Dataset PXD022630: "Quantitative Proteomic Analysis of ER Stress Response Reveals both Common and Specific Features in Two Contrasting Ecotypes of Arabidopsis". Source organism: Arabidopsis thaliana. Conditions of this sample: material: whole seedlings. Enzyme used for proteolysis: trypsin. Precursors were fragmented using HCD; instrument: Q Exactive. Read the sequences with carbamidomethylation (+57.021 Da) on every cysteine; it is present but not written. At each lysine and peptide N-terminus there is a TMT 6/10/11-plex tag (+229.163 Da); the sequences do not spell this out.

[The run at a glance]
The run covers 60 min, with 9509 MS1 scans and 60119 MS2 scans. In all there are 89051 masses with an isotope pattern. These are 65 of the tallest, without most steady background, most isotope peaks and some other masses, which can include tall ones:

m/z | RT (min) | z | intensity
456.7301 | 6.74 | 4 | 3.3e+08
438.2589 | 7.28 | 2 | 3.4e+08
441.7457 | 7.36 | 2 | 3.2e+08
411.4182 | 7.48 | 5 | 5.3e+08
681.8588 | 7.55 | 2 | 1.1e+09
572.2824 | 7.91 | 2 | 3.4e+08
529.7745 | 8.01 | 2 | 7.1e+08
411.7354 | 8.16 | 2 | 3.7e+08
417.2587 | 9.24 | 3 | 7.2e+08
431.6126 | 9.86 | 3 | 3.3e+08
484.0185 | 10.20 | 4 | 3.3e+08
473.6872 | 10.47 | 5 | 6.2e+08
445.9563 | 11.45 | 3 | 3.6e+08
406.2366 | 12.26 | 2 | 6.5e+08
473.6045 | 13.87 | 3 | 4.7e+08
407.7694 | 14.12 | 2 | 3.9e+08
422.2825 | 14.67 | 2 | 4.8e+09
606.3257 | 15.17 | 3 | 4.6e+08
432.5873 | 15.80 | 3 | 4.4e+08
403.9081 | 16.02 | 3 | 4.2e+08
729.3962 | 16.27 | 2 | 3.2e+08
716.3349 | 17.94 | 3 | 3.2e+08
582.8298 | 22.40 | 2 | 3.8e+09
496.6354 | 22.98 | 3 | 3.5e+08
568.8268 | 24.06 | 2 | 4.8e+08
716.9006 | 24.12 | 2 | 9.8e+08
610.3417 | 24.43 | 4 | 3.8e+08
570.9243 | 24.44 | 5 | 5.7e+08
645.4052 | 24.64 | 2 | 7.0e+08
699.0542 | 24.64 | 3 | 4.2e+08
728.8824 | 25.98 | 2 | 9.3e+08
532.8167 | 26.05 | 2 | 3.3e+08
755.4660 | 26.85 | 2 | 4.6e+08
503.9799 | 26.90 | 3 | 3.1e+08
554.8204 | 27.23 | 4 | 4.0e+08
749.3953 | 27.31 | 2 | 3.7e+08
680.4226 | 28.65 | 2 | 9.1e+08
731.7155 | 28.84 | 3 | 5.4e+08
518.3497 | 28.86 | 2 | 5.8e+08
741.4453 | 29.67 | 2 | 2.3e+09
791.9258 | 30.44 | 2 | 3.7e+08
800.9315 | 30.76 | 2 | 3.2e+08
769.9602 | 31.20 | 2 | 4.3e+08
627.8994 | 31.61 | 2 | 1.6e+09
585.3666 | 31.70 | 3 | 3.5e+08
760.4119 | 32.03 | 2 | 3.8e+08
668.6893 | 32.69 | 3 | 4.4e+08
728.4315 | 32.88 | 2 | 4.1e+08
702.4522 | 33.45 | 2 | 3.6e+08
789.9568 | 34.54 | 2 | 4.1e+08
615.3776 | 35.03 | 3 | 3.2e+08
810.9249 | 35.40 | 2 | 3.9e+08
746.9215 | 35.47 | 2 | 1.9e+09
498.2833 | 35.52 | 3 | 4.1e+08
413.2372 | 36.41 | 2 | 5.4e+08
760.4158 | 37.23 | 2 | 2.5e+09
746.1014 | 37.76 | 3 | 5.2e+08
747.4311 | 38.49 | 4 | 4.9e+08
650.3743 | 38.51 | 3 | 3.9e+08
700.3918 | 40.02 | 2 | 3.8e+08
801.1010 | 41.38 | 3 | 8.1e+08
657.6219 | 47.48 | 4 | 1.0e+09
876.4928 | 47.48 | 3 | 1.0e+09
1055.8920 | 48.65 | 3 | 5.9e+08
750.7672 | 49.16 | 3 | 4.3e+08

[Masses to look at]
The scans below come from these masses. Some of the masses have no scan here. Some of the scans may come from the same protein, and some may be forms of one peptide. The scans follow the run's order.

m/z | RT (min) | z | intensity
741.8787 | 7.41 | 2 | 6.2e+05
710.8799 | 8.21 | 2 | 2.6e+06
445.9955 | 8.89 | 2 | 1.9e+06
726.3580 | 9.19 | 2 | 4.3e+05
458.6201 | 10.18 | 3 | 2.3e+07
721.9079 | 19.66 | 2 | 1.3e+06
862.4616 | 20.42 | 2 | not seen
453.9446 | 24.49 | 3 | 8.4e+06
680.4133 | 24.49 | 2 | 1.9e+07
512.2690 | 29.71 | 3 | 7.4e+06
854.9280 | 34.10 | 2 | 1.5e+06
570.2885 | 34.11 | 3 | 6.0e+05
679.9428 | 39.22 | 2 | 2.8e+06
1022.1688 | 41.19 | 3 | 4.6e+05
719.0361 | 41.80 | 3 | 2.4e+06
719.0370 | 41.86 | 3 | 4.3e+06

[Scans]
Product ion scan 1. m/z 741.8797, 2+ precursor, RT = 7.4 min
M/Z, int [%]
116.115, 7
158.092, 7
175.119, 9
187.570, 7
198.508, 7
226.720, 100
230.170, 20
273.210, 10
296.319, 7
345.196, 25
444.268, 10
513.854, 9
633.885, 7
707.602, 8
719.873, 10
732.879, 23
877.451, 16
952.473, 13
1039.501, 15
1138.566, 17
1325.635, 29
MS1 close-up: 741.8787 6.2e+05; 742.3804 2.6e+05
Fragment ions:
175.119 → y1 +R
952.473 → y10
1039.501 → y11 +S
1138.566 → y12 +V
345.196 → b1 +D
444.268 → b2 +V
877.451 → b7
158.092 → y1-NH3
732.879 → prec-H2O^2
230.170 → intact tag
Hits:
- DVSGTSTVSSTGR: highly likely
Source protein: Serine/threonine-protein kinase PCRK2 (PCRK2, Q9LZF8)

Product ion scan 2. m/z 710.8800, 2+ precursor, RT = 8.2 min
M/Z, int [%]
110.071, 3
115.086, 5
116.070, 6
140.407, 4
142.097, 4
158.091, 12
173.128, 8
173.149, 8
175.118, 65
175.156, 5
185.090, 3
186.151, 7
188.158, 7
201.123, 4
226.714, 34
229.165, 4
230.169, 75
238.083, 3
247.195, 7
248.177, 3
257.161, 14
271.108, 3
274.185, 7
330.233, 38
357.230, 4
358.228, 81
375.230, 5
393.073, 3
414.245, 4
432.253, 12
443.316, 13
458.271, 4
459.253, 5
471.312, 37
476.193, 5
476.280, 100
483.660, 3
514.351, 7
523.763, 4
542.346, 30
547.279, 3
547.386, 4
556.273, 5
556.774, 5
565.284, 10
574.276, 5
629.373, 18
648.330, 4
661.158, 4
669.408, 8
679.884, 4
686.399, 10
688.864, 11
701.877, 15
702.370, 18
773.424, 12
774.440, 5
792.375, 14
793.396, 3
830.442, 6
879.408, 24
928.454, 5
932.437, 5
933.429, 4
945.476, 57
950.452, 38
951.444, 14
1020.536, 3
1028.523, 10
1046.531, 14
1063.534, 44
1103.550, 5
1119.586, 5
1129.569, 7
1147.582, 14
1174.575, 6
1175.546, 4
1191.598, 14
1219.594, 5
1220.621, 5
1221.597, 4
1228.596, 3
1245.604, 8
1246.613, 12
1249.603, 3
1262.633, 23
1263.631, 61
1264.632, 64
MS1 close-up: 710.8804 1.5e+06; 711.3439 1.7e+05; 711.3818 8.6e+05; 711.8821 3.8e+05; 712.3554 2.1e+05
Fragment ions:
175.118 → y1 +R
274.185 → y2 +V
375.230 → y3 +T
476.280 → y4 +T
648.330 → y6 +GD
792.375 → y8 +GS
879.408 → y9 +S
950.452 → y10 +A
1063.534 → y11 +L
358.228 → b1 +Q
471.312 → b2 +L
542.346 → b3 +A
629.373 → b4 +S
686.399 → b5 +G
773.424 → b6 +S
830.442 → b7 +G
945.476 → b8 +D
1046.531 → b9 +T
1147.582 → b10 +T
1246.613 → b11 +V
158.091 → y1-NH3
257.161 → y2-NH3
357.230 → y3-H2O
458.271 → y4-H2O
459.253 → y4-NH3
574.276 → y5-NH3
932.437 → y10-H2O
933.429 → y10-NH3
523.763 → y11-NH3^2
928.454 → b8-NH3
1028.523 → b9-H2O
1129.569 → b10-H2O
1228.596 → b11-H2O
330.233 → a1
443.316 → a2
514.351 → a3
1119.586 → a10
701.877 → prec-H2O^2
702.370 → prec-NH3^2
173.128 → internal-TV-CO
201.123 → internal-TV
230.169 → intact tag
774.440 → b6 iso1
951.444 → y10 iso1
Hits:
- QLASGSGDTTVR: almost certain
Source protein: Notchless protein homolog (NLE1, Q9FLX9)

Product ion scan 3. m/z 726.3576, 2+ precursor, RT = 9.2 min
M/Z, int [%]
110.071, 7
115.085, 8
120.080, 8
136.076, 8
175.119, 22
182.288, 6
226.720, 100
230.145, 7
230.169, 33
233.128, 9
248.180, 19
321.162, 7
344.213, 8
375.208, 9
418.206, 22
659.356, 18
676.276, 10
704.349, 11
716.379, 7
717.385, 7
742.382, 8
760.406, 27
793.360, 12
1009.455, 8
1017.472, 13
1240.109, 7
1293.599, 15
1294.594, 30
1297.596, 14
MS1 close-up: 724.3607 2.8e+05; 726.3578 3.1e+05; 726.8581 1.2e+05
Fragment ions:
175.119 → y1 +R
793.360 → y6
1009.455 → y8 +SE
344.213 → b2 +GG
659.356 → b5 +VSE
760.406 → b6 +T
1017.472 → b8 +PC
321.162 → y2-NH3
418.206 → y3-NH3
742.382 → b6-H2O
136.076 → immonium Y
230.169 → intact tag
Hits:
- GGVSETPCPYR: almost certain
Source protein: Ephrin type-B receptor (At5g11700, F4JXY6)

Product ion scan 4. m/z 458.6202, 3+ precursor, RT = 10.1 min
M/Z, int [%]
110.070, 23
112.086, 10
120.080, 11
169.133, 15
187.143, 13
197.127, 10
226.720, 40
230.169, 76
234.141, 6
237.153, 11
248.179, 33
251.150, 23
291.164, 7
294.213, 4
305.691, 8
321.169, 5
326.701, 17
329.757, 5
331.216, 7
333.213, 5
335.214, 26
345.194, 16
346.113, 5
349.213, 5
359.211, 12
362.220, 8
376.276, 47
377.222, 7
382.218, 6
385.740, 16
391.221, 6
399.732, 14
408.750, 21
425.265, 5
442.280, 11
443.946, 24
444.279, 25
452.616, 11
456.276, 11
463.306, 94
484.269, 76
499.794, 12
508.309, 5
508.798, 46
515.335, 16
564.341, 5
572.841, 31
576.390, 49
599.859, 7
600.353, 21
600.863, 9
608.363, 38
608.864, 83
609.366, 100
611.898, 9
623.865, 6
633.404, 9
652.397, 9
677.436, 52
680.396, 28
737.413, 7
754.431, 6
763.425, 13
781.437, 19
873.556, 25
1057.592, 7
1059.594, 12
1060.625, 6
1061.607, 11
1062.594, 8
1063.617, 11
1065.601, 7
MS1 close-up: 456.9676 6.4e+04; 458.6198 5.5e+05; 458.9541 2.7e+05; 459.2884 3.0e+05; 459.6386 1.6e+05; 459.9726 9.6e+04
Fragment ions:
376.276 → y1 +K
463.306 → y2 +S
576.390 → y3 +L
677.436 → y4 +T
873.556 → y6 +PV
515.335 → y7^2 +R
345.194 → b1 +D
251.150 → b2^2 +R
349.213 → b4^2 +PV
399.732 → b5^2 +T
456.276 → b6^2 +L
499.794 → b7^2 +S
484.269 → b2-NH3
291.164 → b3-NH3^2
680.396 → b4-NH3
781.437 → b5-NH3
391.221 → b5-NH3^2
452.616 → prec-H2O^3
112.086 → immonium R-NH3
230.169 → intact tag
Hits:
- DRPVTLSK: almost certain
Source protein: Ribosome assembly factor mrt4 (RDP1, Q94AK8)

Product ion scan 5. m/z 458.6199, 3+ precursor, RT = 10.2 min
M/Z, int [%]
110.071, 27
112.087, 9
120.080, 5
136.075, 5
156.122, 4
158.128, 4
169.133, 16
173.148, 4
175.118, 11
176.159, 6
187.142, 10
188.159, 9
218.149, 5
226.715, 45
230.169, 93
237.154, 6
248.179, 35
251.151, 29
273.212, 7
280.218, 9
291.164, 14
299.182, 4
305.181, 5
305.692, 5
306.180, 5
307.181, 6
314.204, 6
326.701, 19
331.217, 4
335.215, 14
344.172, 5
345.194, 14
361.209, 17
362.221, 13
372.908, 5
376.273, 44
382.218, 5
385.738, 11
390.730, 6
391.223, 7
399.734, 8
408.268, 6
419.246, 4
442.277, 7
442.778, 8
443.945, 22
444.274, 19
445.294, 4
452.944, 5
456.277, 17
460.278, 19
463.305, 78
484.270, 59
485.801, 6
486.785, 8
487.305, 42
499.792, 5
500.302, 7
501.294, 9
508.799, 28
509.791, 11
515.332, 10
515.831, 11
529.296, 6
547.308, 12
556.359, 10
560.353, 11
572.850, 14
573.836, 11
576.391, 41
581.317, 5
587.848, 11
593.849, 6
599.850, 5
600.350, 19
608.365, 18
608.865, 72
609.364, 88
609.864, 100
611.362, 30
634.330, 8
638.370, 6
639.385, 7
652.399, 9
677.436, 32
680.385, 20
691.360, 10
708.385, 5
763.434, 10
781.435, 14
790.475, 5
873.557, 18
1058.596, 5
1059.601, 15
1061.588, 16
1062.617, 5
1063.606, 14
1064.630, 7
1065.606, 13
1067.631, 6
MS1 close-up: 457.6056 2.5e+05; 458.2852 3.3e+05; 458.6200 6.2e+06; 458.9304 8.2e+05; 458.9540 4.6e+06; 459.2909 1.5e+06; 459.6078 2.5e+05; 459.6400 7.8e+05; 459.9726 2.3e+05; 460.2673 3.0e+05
Same precursor as scan 4 and at about the same time. The peaks in common include that scan's b6^2, b7^2, y1, y2, y3, y4, y6 and y7^2.
Fragment ions:
376.273 → y1 +K
463.305 → y2 +S
576.391 → y3 +L
677.436 → y4 +T
873.557 → y6 +PV
515.332 → y7^2 +R
345.194 → b1 +D
501.294 → b2 +R
251.151 → b2^2
399.734 → b5^2 +PVT
456.277 → b6^2 +L
499.792 → b7^2 +S
445.294 → y2-H2O
484.270 → b2-NH3
581.317 → b3-NH3
291.164 → b3-NH3^2
680.385 → b4-NH3
781.435 → b5-NH3
390.730 → b5-H2O^2
391.223 → b5-NH3^2
452.944 → prec-NH3^3
314.204 → internal-VTL
112.087 → immonium R-NH3
230.169 → intact tag
515.831 → y7^2 iso1
Hits:
- DRPVTLSK: almost certain
Source protein: Ribosome assembly factor mrt4 (RDP1, Q94AK8)

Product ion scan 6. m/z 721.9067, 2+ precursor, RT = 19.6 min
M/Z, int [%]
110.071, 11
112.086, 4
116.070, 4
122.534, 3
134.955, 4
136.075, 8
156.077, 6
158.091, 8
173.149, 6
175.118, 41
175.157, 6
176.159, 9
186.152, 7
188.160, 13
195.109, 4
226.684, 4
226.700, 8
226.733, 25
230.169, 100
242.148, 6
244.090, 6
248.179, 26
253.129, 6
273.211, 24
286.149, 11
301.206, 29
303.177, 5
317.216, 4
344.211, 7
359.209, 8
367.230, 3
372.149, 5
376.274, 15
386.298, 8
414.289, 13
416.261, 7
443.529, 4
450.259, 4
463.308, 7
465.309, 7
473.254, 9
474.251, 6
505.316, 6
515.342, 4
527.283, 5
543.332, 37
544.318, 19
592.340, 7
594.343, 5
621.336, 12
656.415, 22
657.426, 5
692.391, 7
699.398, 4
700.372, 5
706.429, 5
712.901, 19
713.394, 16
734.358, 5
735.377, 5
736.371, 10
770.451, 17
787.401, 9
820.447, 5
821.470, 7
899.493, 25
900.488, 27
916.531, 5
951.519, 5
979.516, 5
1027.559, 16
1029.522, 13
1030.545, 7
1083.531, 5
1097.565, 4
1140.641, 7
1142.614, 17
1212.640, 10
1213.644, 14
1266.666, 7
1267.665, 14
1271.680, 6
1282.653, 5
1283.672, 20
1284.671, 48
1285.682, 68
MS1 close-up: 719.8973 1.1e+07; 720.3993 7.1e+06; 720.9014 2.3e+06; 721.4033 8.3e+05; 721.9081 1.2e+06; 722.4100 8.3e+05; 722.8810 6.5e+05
Fragment ions:
175.118 → y1 +R
303.177 → y2 +Q
416.261 → y3 +L
544.318 → y4 +Q
787.401 → y6 +NE
900.488 → y7 +L
1029.522 → y8 +E
1142.614 → y9 +I
301.206 → b1 +A
414.289 → b2 +I
543.332 → b3 +E
656.415 → b4 +L
770.451 → b5 +N
899.493 → b6 +E
1027.559 → b7 +Q
1140.641 → b8 +L
158.091 → y1-NH3
286.149 → y2-NH3
273.211 → a1
386.298 → a2
515.342 → a3
712.901 → prec-H2O^2
713.394 → prec-NH3^2
372.149 → internal-NEQ
112.086 → immonium R-NH3
230.169 → intact tag
657.426 → b4 iso1
Hits:
- AIELNEQLQR: almost certain
Source protein: TOM1-like protein 5 (TOL5, Q9FFQ0)

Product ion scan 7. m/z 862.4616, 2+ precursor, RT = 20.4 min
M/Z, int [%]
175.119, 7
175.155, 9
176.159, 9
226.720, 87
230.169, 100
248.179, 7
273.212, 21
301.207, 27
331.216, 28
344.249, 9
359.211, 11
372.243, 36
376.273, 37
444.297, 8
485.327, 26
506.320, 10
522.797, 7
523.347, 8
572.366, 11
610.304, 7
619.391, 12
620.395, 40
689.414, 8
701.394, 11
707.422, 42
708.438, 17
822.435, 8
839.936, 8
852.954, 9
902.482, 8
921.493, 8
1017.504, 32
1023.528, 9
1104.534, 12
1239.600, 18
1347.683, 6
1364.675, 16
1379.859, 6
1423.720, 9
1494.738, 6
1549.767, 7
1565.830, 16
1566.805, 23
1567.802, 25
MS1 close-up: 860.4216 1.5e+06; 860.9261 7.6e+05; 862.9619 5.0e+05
Fragment ions:
376.273 → y1 +K
523.347 → y2 +F
620.395 → y3 +P
707.422 → y4 +S
1023.528 → y7 +SND
1239.600 → y9 +SE
1423.720 → y11 +AI
301.207 → b1 +A
372.243 → b2 +A
485.327 → b3 +I
572.366 → b4 +S
701.394 → b5 +E
902.482 → b7 +SN
1017.504 → b8 +D
1104.534 → b9 +S
506.320 → y2-NH3
689.414 → y4-H2O
273.212 → a1
344.249 → a2
230.169 → intact tag
Hits:
- AAISESNDSPFK: almost certain
Source protein: RanBD1 domain-containing protein (AN1_LOCUS17779, A0A654FNC5)

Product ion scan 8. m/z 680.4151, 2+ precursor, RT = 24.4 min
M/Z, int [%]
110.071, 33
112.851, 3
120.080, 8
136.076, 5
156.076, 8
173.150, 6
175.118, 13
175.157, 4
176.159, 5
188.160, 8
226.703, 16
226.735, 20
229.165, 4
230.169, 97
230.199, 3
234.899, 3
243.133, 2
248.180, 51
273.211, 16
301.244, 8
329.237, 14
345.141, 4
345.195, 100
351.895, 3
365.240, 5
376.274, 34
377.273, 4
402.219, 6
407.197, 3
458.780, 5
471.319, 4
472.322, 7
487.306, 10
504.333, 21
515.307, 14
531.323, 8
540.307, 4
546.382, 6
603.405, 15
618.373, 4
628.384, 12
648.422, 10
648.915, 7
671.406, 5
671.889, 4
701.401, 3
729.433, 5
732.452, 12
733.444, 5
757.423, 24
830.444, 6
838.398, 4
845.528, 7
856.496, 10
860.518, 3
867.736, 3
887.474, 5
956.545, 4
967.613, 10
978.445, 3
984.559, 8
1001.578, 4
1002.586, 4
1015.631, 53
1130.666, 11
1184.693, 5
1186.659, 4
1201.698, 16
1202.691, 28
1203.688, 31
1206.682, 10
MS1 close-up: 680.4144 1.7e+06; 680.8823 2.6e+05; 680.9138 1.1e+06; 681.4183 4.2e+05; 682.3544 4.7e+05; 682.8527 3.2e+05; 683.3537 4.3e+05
Fragment ions:
376.274 → y1 +K
504.333 → y2 +Q
603.405 → y3 +V
732.452 → y4 +E
845.528 → y5 +L
1015.631 → y7 +GL
345.195 → b1 +N[Deamidated]
402.219 → b2 +G
515.307 → b3 +L
628.384 → b4 +L
757.423 → b5 +E
856.496 → b6 +V
984.559 → b7 +Q
487.306 → a3
729.433 → a5
671.406 → prec-H2O^2
671.889 → prec-NH3^2
230.169 → intact tag
377.273 → y1 iso1
733.444 → y4 iso1
Hits:
- N[Deamidated]GLLEVQK: almost certain
Source protein: Glucose-6-phosphate isomerase 1, chloroplastic (PGI1, Q8H103)

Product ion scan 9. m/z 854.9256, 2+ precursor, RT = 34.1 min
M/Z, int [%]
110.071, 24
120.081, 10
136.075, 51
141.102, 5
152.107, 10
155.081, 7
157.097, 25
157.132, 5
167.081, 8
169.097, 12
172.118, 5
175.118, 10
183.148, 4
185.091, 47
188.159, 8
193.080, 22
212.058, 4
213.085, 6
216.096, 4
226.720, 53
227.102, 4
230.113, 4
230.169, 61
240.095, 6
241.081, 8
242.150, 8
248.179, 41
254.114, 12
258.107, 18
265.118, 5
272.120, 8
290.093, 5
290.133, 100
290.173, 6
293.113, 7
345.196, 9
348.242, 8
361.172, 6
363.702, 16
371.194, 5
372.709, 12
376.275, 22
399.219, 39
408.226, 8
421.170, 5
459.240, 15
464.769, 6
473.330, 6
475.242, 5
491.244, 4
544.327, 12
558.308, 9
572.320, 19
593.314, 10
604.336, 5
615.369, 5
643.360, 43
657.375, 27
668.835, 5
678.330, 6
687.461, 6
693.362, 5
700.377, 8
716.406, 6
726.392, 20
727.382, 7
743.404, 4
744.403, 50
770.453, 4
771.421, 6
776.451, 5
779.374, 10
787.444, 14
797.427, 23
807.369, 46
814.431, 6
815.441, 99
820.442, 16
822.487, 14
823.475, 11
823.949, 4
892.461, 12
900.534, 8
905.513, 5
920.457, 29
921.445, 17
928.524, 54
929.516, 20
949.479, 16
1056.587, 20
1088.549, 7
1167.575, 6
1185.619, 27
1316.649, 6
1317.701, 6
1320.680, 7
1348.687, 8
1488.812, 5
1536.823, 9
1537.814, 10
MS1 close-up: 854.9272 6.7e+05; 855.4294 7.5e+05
Fragment ions:
193.080 → y2 +SS
290.133 → y3 +P
361.172 → y4 +A
345.196 → b1 +D
459.240 → b2 +N
572.320 → b3 +L
643.360 → b4 +A
744.403 → b5 +T
815.441 → b6 +A
928.524 → b7 +I
1056.587 → b8 +Q
1185.619 → b9 +E
1348.687 → b10 +Y
272.120 → y3-H2O
726.392 → b5-H2O
727.382 → b5-NH3
797.427 → b6-H2O
544.327 → a3
615.369 → a4
716.406 → a5
787.444 → a6
900.534 → a7
1320.680 → a10
371.194 → internal-IQE
421.170 → internal-QEY
136.075 → immonium Y
230.169 → intact tag
929.516 → b7 iso1
Hits:
- DNLATAIQEYAPSS: almost certain
Source protein: RanBD1 domain-containing protein (AN1_LOCUS17779, A0A654FNC5)

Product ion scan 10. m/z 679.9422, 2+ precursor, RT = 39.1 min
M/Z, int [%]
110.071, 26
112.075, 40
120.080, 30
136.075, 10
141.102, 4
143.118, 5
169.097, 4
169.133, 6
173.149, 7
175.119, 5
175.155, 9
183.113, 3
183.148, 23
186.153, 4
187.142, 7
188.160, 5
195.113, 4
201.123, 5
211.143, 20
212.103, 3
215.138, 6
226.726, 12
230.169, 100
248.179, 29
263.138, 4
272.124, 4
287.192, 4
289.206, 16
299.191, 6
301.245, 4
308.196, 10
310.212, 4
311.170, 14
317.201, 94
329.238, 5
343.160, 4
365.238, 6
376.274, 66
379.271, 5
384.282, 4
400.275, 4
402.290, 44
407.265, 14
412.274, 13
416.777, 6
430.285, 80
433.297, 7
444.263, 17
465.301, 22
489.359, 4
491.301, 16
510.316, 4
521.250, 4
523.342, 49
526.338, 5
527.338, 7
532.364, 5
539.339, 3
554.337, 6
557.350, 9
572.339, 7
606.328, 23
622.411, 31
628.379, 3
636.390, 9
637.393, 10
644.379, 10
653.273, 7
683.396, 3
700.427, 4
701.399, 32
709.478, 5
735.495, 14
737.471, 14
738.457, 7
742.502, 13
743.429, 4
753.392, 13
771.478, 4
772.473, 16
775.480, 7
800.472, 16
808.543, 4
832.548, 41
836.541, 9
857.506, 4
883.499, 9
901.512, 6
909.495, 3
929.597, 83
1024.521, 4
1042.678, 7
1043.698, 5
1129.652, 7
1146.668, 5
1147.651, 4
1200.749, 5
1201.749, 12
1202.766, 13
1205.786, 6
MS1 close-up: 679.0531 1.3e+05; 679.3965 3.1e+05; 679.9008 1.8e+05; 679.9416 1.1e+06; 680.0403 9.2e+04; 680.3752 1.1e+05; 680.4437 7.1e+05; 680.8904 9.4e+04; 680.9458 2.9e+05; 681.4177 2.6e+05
Fragment ions:
376.274 → y1 +K
523.342 → y2 +F
622.411 → y3 +V
735.495 → y4 +L
832.548 → y5 +P
416.777 → y5^2
929.597 → y6 +P
465.301 → y6^2
1042.678 → y7 +L
317.201 → b1 +S
430.285 → b2 +L
527.338 → b3 +P
737.471 → b5 +PL
836.541 → b6 +V
412.274 → b2-H2O
289.206 → a1
402.290 → a2
709.478 → a5
808.543 → a6
183.148 → internal-LP-CO
195.113 → internal-PP
211.143 → internal-LP
308.196 → internal-LPP
310.212 → internal-PLV
407.265 → internal-PPLV
554.337 → internal-PPLVF
120.080 → immonium F
230.169 → intact tag
1043.698 → y7 iso1
Hits:
- SLPPLVFK: almost certain
Source protein: Protein RETICULATA-RELATED 2, chloroplastic (RER2, Q9C9Z3)

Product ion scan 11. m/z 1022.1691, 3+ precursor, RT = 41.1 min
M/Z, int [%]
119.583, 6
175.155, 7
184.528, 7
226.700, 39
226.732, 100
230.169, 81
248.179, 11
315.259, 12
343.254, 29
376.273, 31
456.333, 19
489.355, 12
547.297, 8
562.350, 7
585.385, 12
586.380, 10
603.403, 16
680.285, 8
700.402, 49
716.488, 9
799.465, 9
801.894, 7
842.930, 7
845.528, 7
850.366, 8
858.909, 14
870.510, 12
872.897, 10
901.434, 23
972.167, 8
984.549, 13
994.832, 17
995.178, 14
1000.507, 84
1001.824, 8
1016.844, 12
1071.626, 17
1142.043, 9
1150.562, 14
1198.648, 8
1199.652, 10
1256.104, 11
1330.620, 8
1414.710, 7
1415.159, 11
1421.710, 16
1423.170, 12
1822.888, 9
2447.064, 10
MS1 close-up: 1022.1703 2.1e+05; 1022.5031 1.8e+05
Fragment ions: nothing assigned
Hits: unassigned

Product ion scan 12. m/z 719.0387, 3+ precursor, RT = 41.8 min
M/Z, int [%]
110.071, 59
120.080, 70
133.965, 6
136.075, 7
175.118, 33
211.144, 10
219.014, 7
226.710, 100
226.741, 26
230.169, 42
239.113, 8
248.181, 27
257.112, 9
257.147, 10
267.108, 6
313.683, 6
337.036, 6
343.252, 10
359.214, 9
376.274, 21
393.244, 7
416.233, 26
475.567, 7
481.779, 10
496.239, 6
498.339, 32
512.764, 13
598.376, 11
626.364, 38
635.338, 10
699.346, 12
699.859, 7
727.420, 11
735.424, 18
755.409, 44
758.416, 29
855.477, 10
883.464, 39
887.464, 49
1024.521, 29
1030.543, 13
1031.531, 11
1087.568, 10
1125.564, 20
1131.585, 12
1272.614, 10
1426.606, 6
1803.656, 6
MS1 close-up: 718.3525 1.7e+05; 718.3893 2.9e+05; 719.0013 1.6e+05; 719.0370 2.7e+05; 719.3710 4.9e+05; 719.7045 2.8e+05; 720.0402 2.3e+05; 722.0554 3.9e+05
Fragment ions:
175.118 → y1 +R
498.339 → y4 +PLL
758.416 → y6 +ME
887.464 → y7 +E
1024.521 → y8 +H
512.764 → y8^2
1125.564 → y9 +T
1272.614 → y10 +F
359.214 → b1 +E
416.233 → b2 +G
626.364 → b4 +PL
755.409 → b5 +E
883.464 → b6 +Q
1030.543 → b7 +F
1131.585 → b8 +T
699.346 → b10^2 +HE
598.376 → a4
727.420 → a5
855.477 → a6
211.144 → internal-PL
239.113 → internal-TH
267.108 → internal-HE
110.071 → immonium H
120.080 → immonium F
230.169 → intact tag
699.859 → b10^2 iso1
1031.531 → b7 iso1
Hits:
- EGPLEQFTHEMEPLLR: almost certain
Source protein: Ribosome assembly factor mrt4 (RDP1, Q94AK8)

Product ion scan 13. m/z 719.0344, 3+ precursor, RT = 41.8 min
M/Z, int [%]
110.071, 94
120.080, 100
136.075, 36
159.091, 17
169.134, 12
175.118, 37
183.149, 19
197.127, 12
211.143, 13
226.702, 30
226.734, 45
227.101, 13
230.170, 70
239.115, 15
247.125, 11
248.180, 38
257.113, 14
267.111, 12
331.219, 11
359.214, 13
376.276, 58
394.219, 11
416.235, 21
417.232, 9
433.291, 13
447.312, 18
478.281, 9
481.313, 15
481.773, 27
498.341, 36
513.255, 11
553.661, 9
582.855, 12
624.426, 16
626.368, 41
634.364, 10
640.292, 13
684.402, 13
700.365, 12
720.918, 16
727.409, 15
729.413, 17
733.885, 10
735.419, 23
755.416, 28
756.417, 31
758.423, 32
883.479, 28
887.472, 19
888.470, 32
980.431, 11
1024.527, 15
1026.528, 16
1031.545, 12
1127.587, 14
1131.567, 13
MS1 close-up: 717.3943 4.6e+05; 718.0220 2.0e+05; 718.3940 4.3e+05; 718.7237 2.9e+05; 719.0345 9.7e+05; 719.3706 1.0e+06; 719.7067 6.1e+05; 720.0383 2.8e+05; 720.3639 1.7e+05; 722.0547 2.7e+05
The same precursor as scan 12 and at about the same time. Recurring here: that scan's b4, b5, b6, y1, y4, y6, y7 and y8.
Fragment ions:
175.118 → y1 +R
498.341 → y4 +PLL
758.423 → y6 +ME
887.472 → y7 +E
1024.527 → y8 +H
359.214 → b1 +E
416.235 → b2 +G
626.368 → b4 +PL
755.416 → b5 +E
883.479 → b6 +Q
481.313 → y4-NH3
331.219 → a1
727.409 → a5
110.071 → immonium H
120.080 → immonium F
230.170 → intact tag
417.232 → b2 iso1
Hits:
- EGPLEQFTHEMEPLLR: almost certain
Source protein: Ribosome assembly factor mrt4 (RDP1, Q94AK8)

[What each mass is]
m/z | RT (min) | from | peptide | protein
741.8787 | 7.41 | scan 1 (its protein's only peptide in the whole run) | DVSGTSTVSSTGR | PCRK2 (rests on one peptide)
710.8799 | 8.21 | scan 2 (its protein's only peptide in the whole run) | QLASGSGDTTVR | NLE1 (rests on one peptide)
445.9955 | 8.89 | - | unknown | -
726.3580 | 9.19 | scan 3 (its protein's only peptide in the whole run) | GGVSETPCPYR | Ephrin type-B receptor (F4JXY6) (rests on one peptide)
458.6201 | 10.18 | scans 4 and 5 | DRPVTLSK | RDP1
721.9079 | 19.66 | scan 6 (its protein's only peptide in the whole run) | AIELNEQLQR | TOL5 (rests on one peptide)
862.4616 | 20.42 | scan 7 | AAISESNDSPFK | RanBD1 domain-containing protein (A0A654FNC5)
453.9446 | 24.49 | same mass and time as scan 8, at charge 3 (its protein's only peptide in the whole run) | N[Deamidated]GLLEVQK | PGI1 (rests on one peptide)
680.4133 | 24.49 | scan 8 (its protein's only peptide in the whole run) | N[Deamidated]GLLEVQK | PGI1 (rests on one peptide)
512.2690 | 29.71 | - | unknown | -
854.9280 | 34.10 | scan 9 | DNLATAIQEYAPSS | RanBD1 domain-containing protein (A0A654FNC5)
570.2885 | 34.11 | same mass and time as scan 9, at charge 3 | DNLATAIQEYAPSS | RanBD1 domain-containing protein (A0A654FNC5)
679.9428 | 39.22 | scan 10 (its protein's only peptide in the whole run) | SLPPLVFK | RER2 (rests on one peptide)
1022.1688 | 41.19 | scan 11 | unknown | -
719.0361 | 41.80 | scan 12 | EGPLEQFTHEMEPLLR | RDP1
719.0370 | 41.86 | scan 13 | EGPLEQFTHEMEPLLR | RDP1

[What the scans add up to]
- Scans 4, 5, 12 and 13: 2 peptides of Ribosome assembly factor mrt4 (RDP1, Q94AK8). These scans cover residues 7-14 and 140-155 of its 235 residues.
- Scans 7 and 9: 2 peptides of RanBD1 domain-containing protein (AN1_LOCUS17779, A0A654FNC5). These scans cover residues 7-18 and 430-443 of its 443 residues.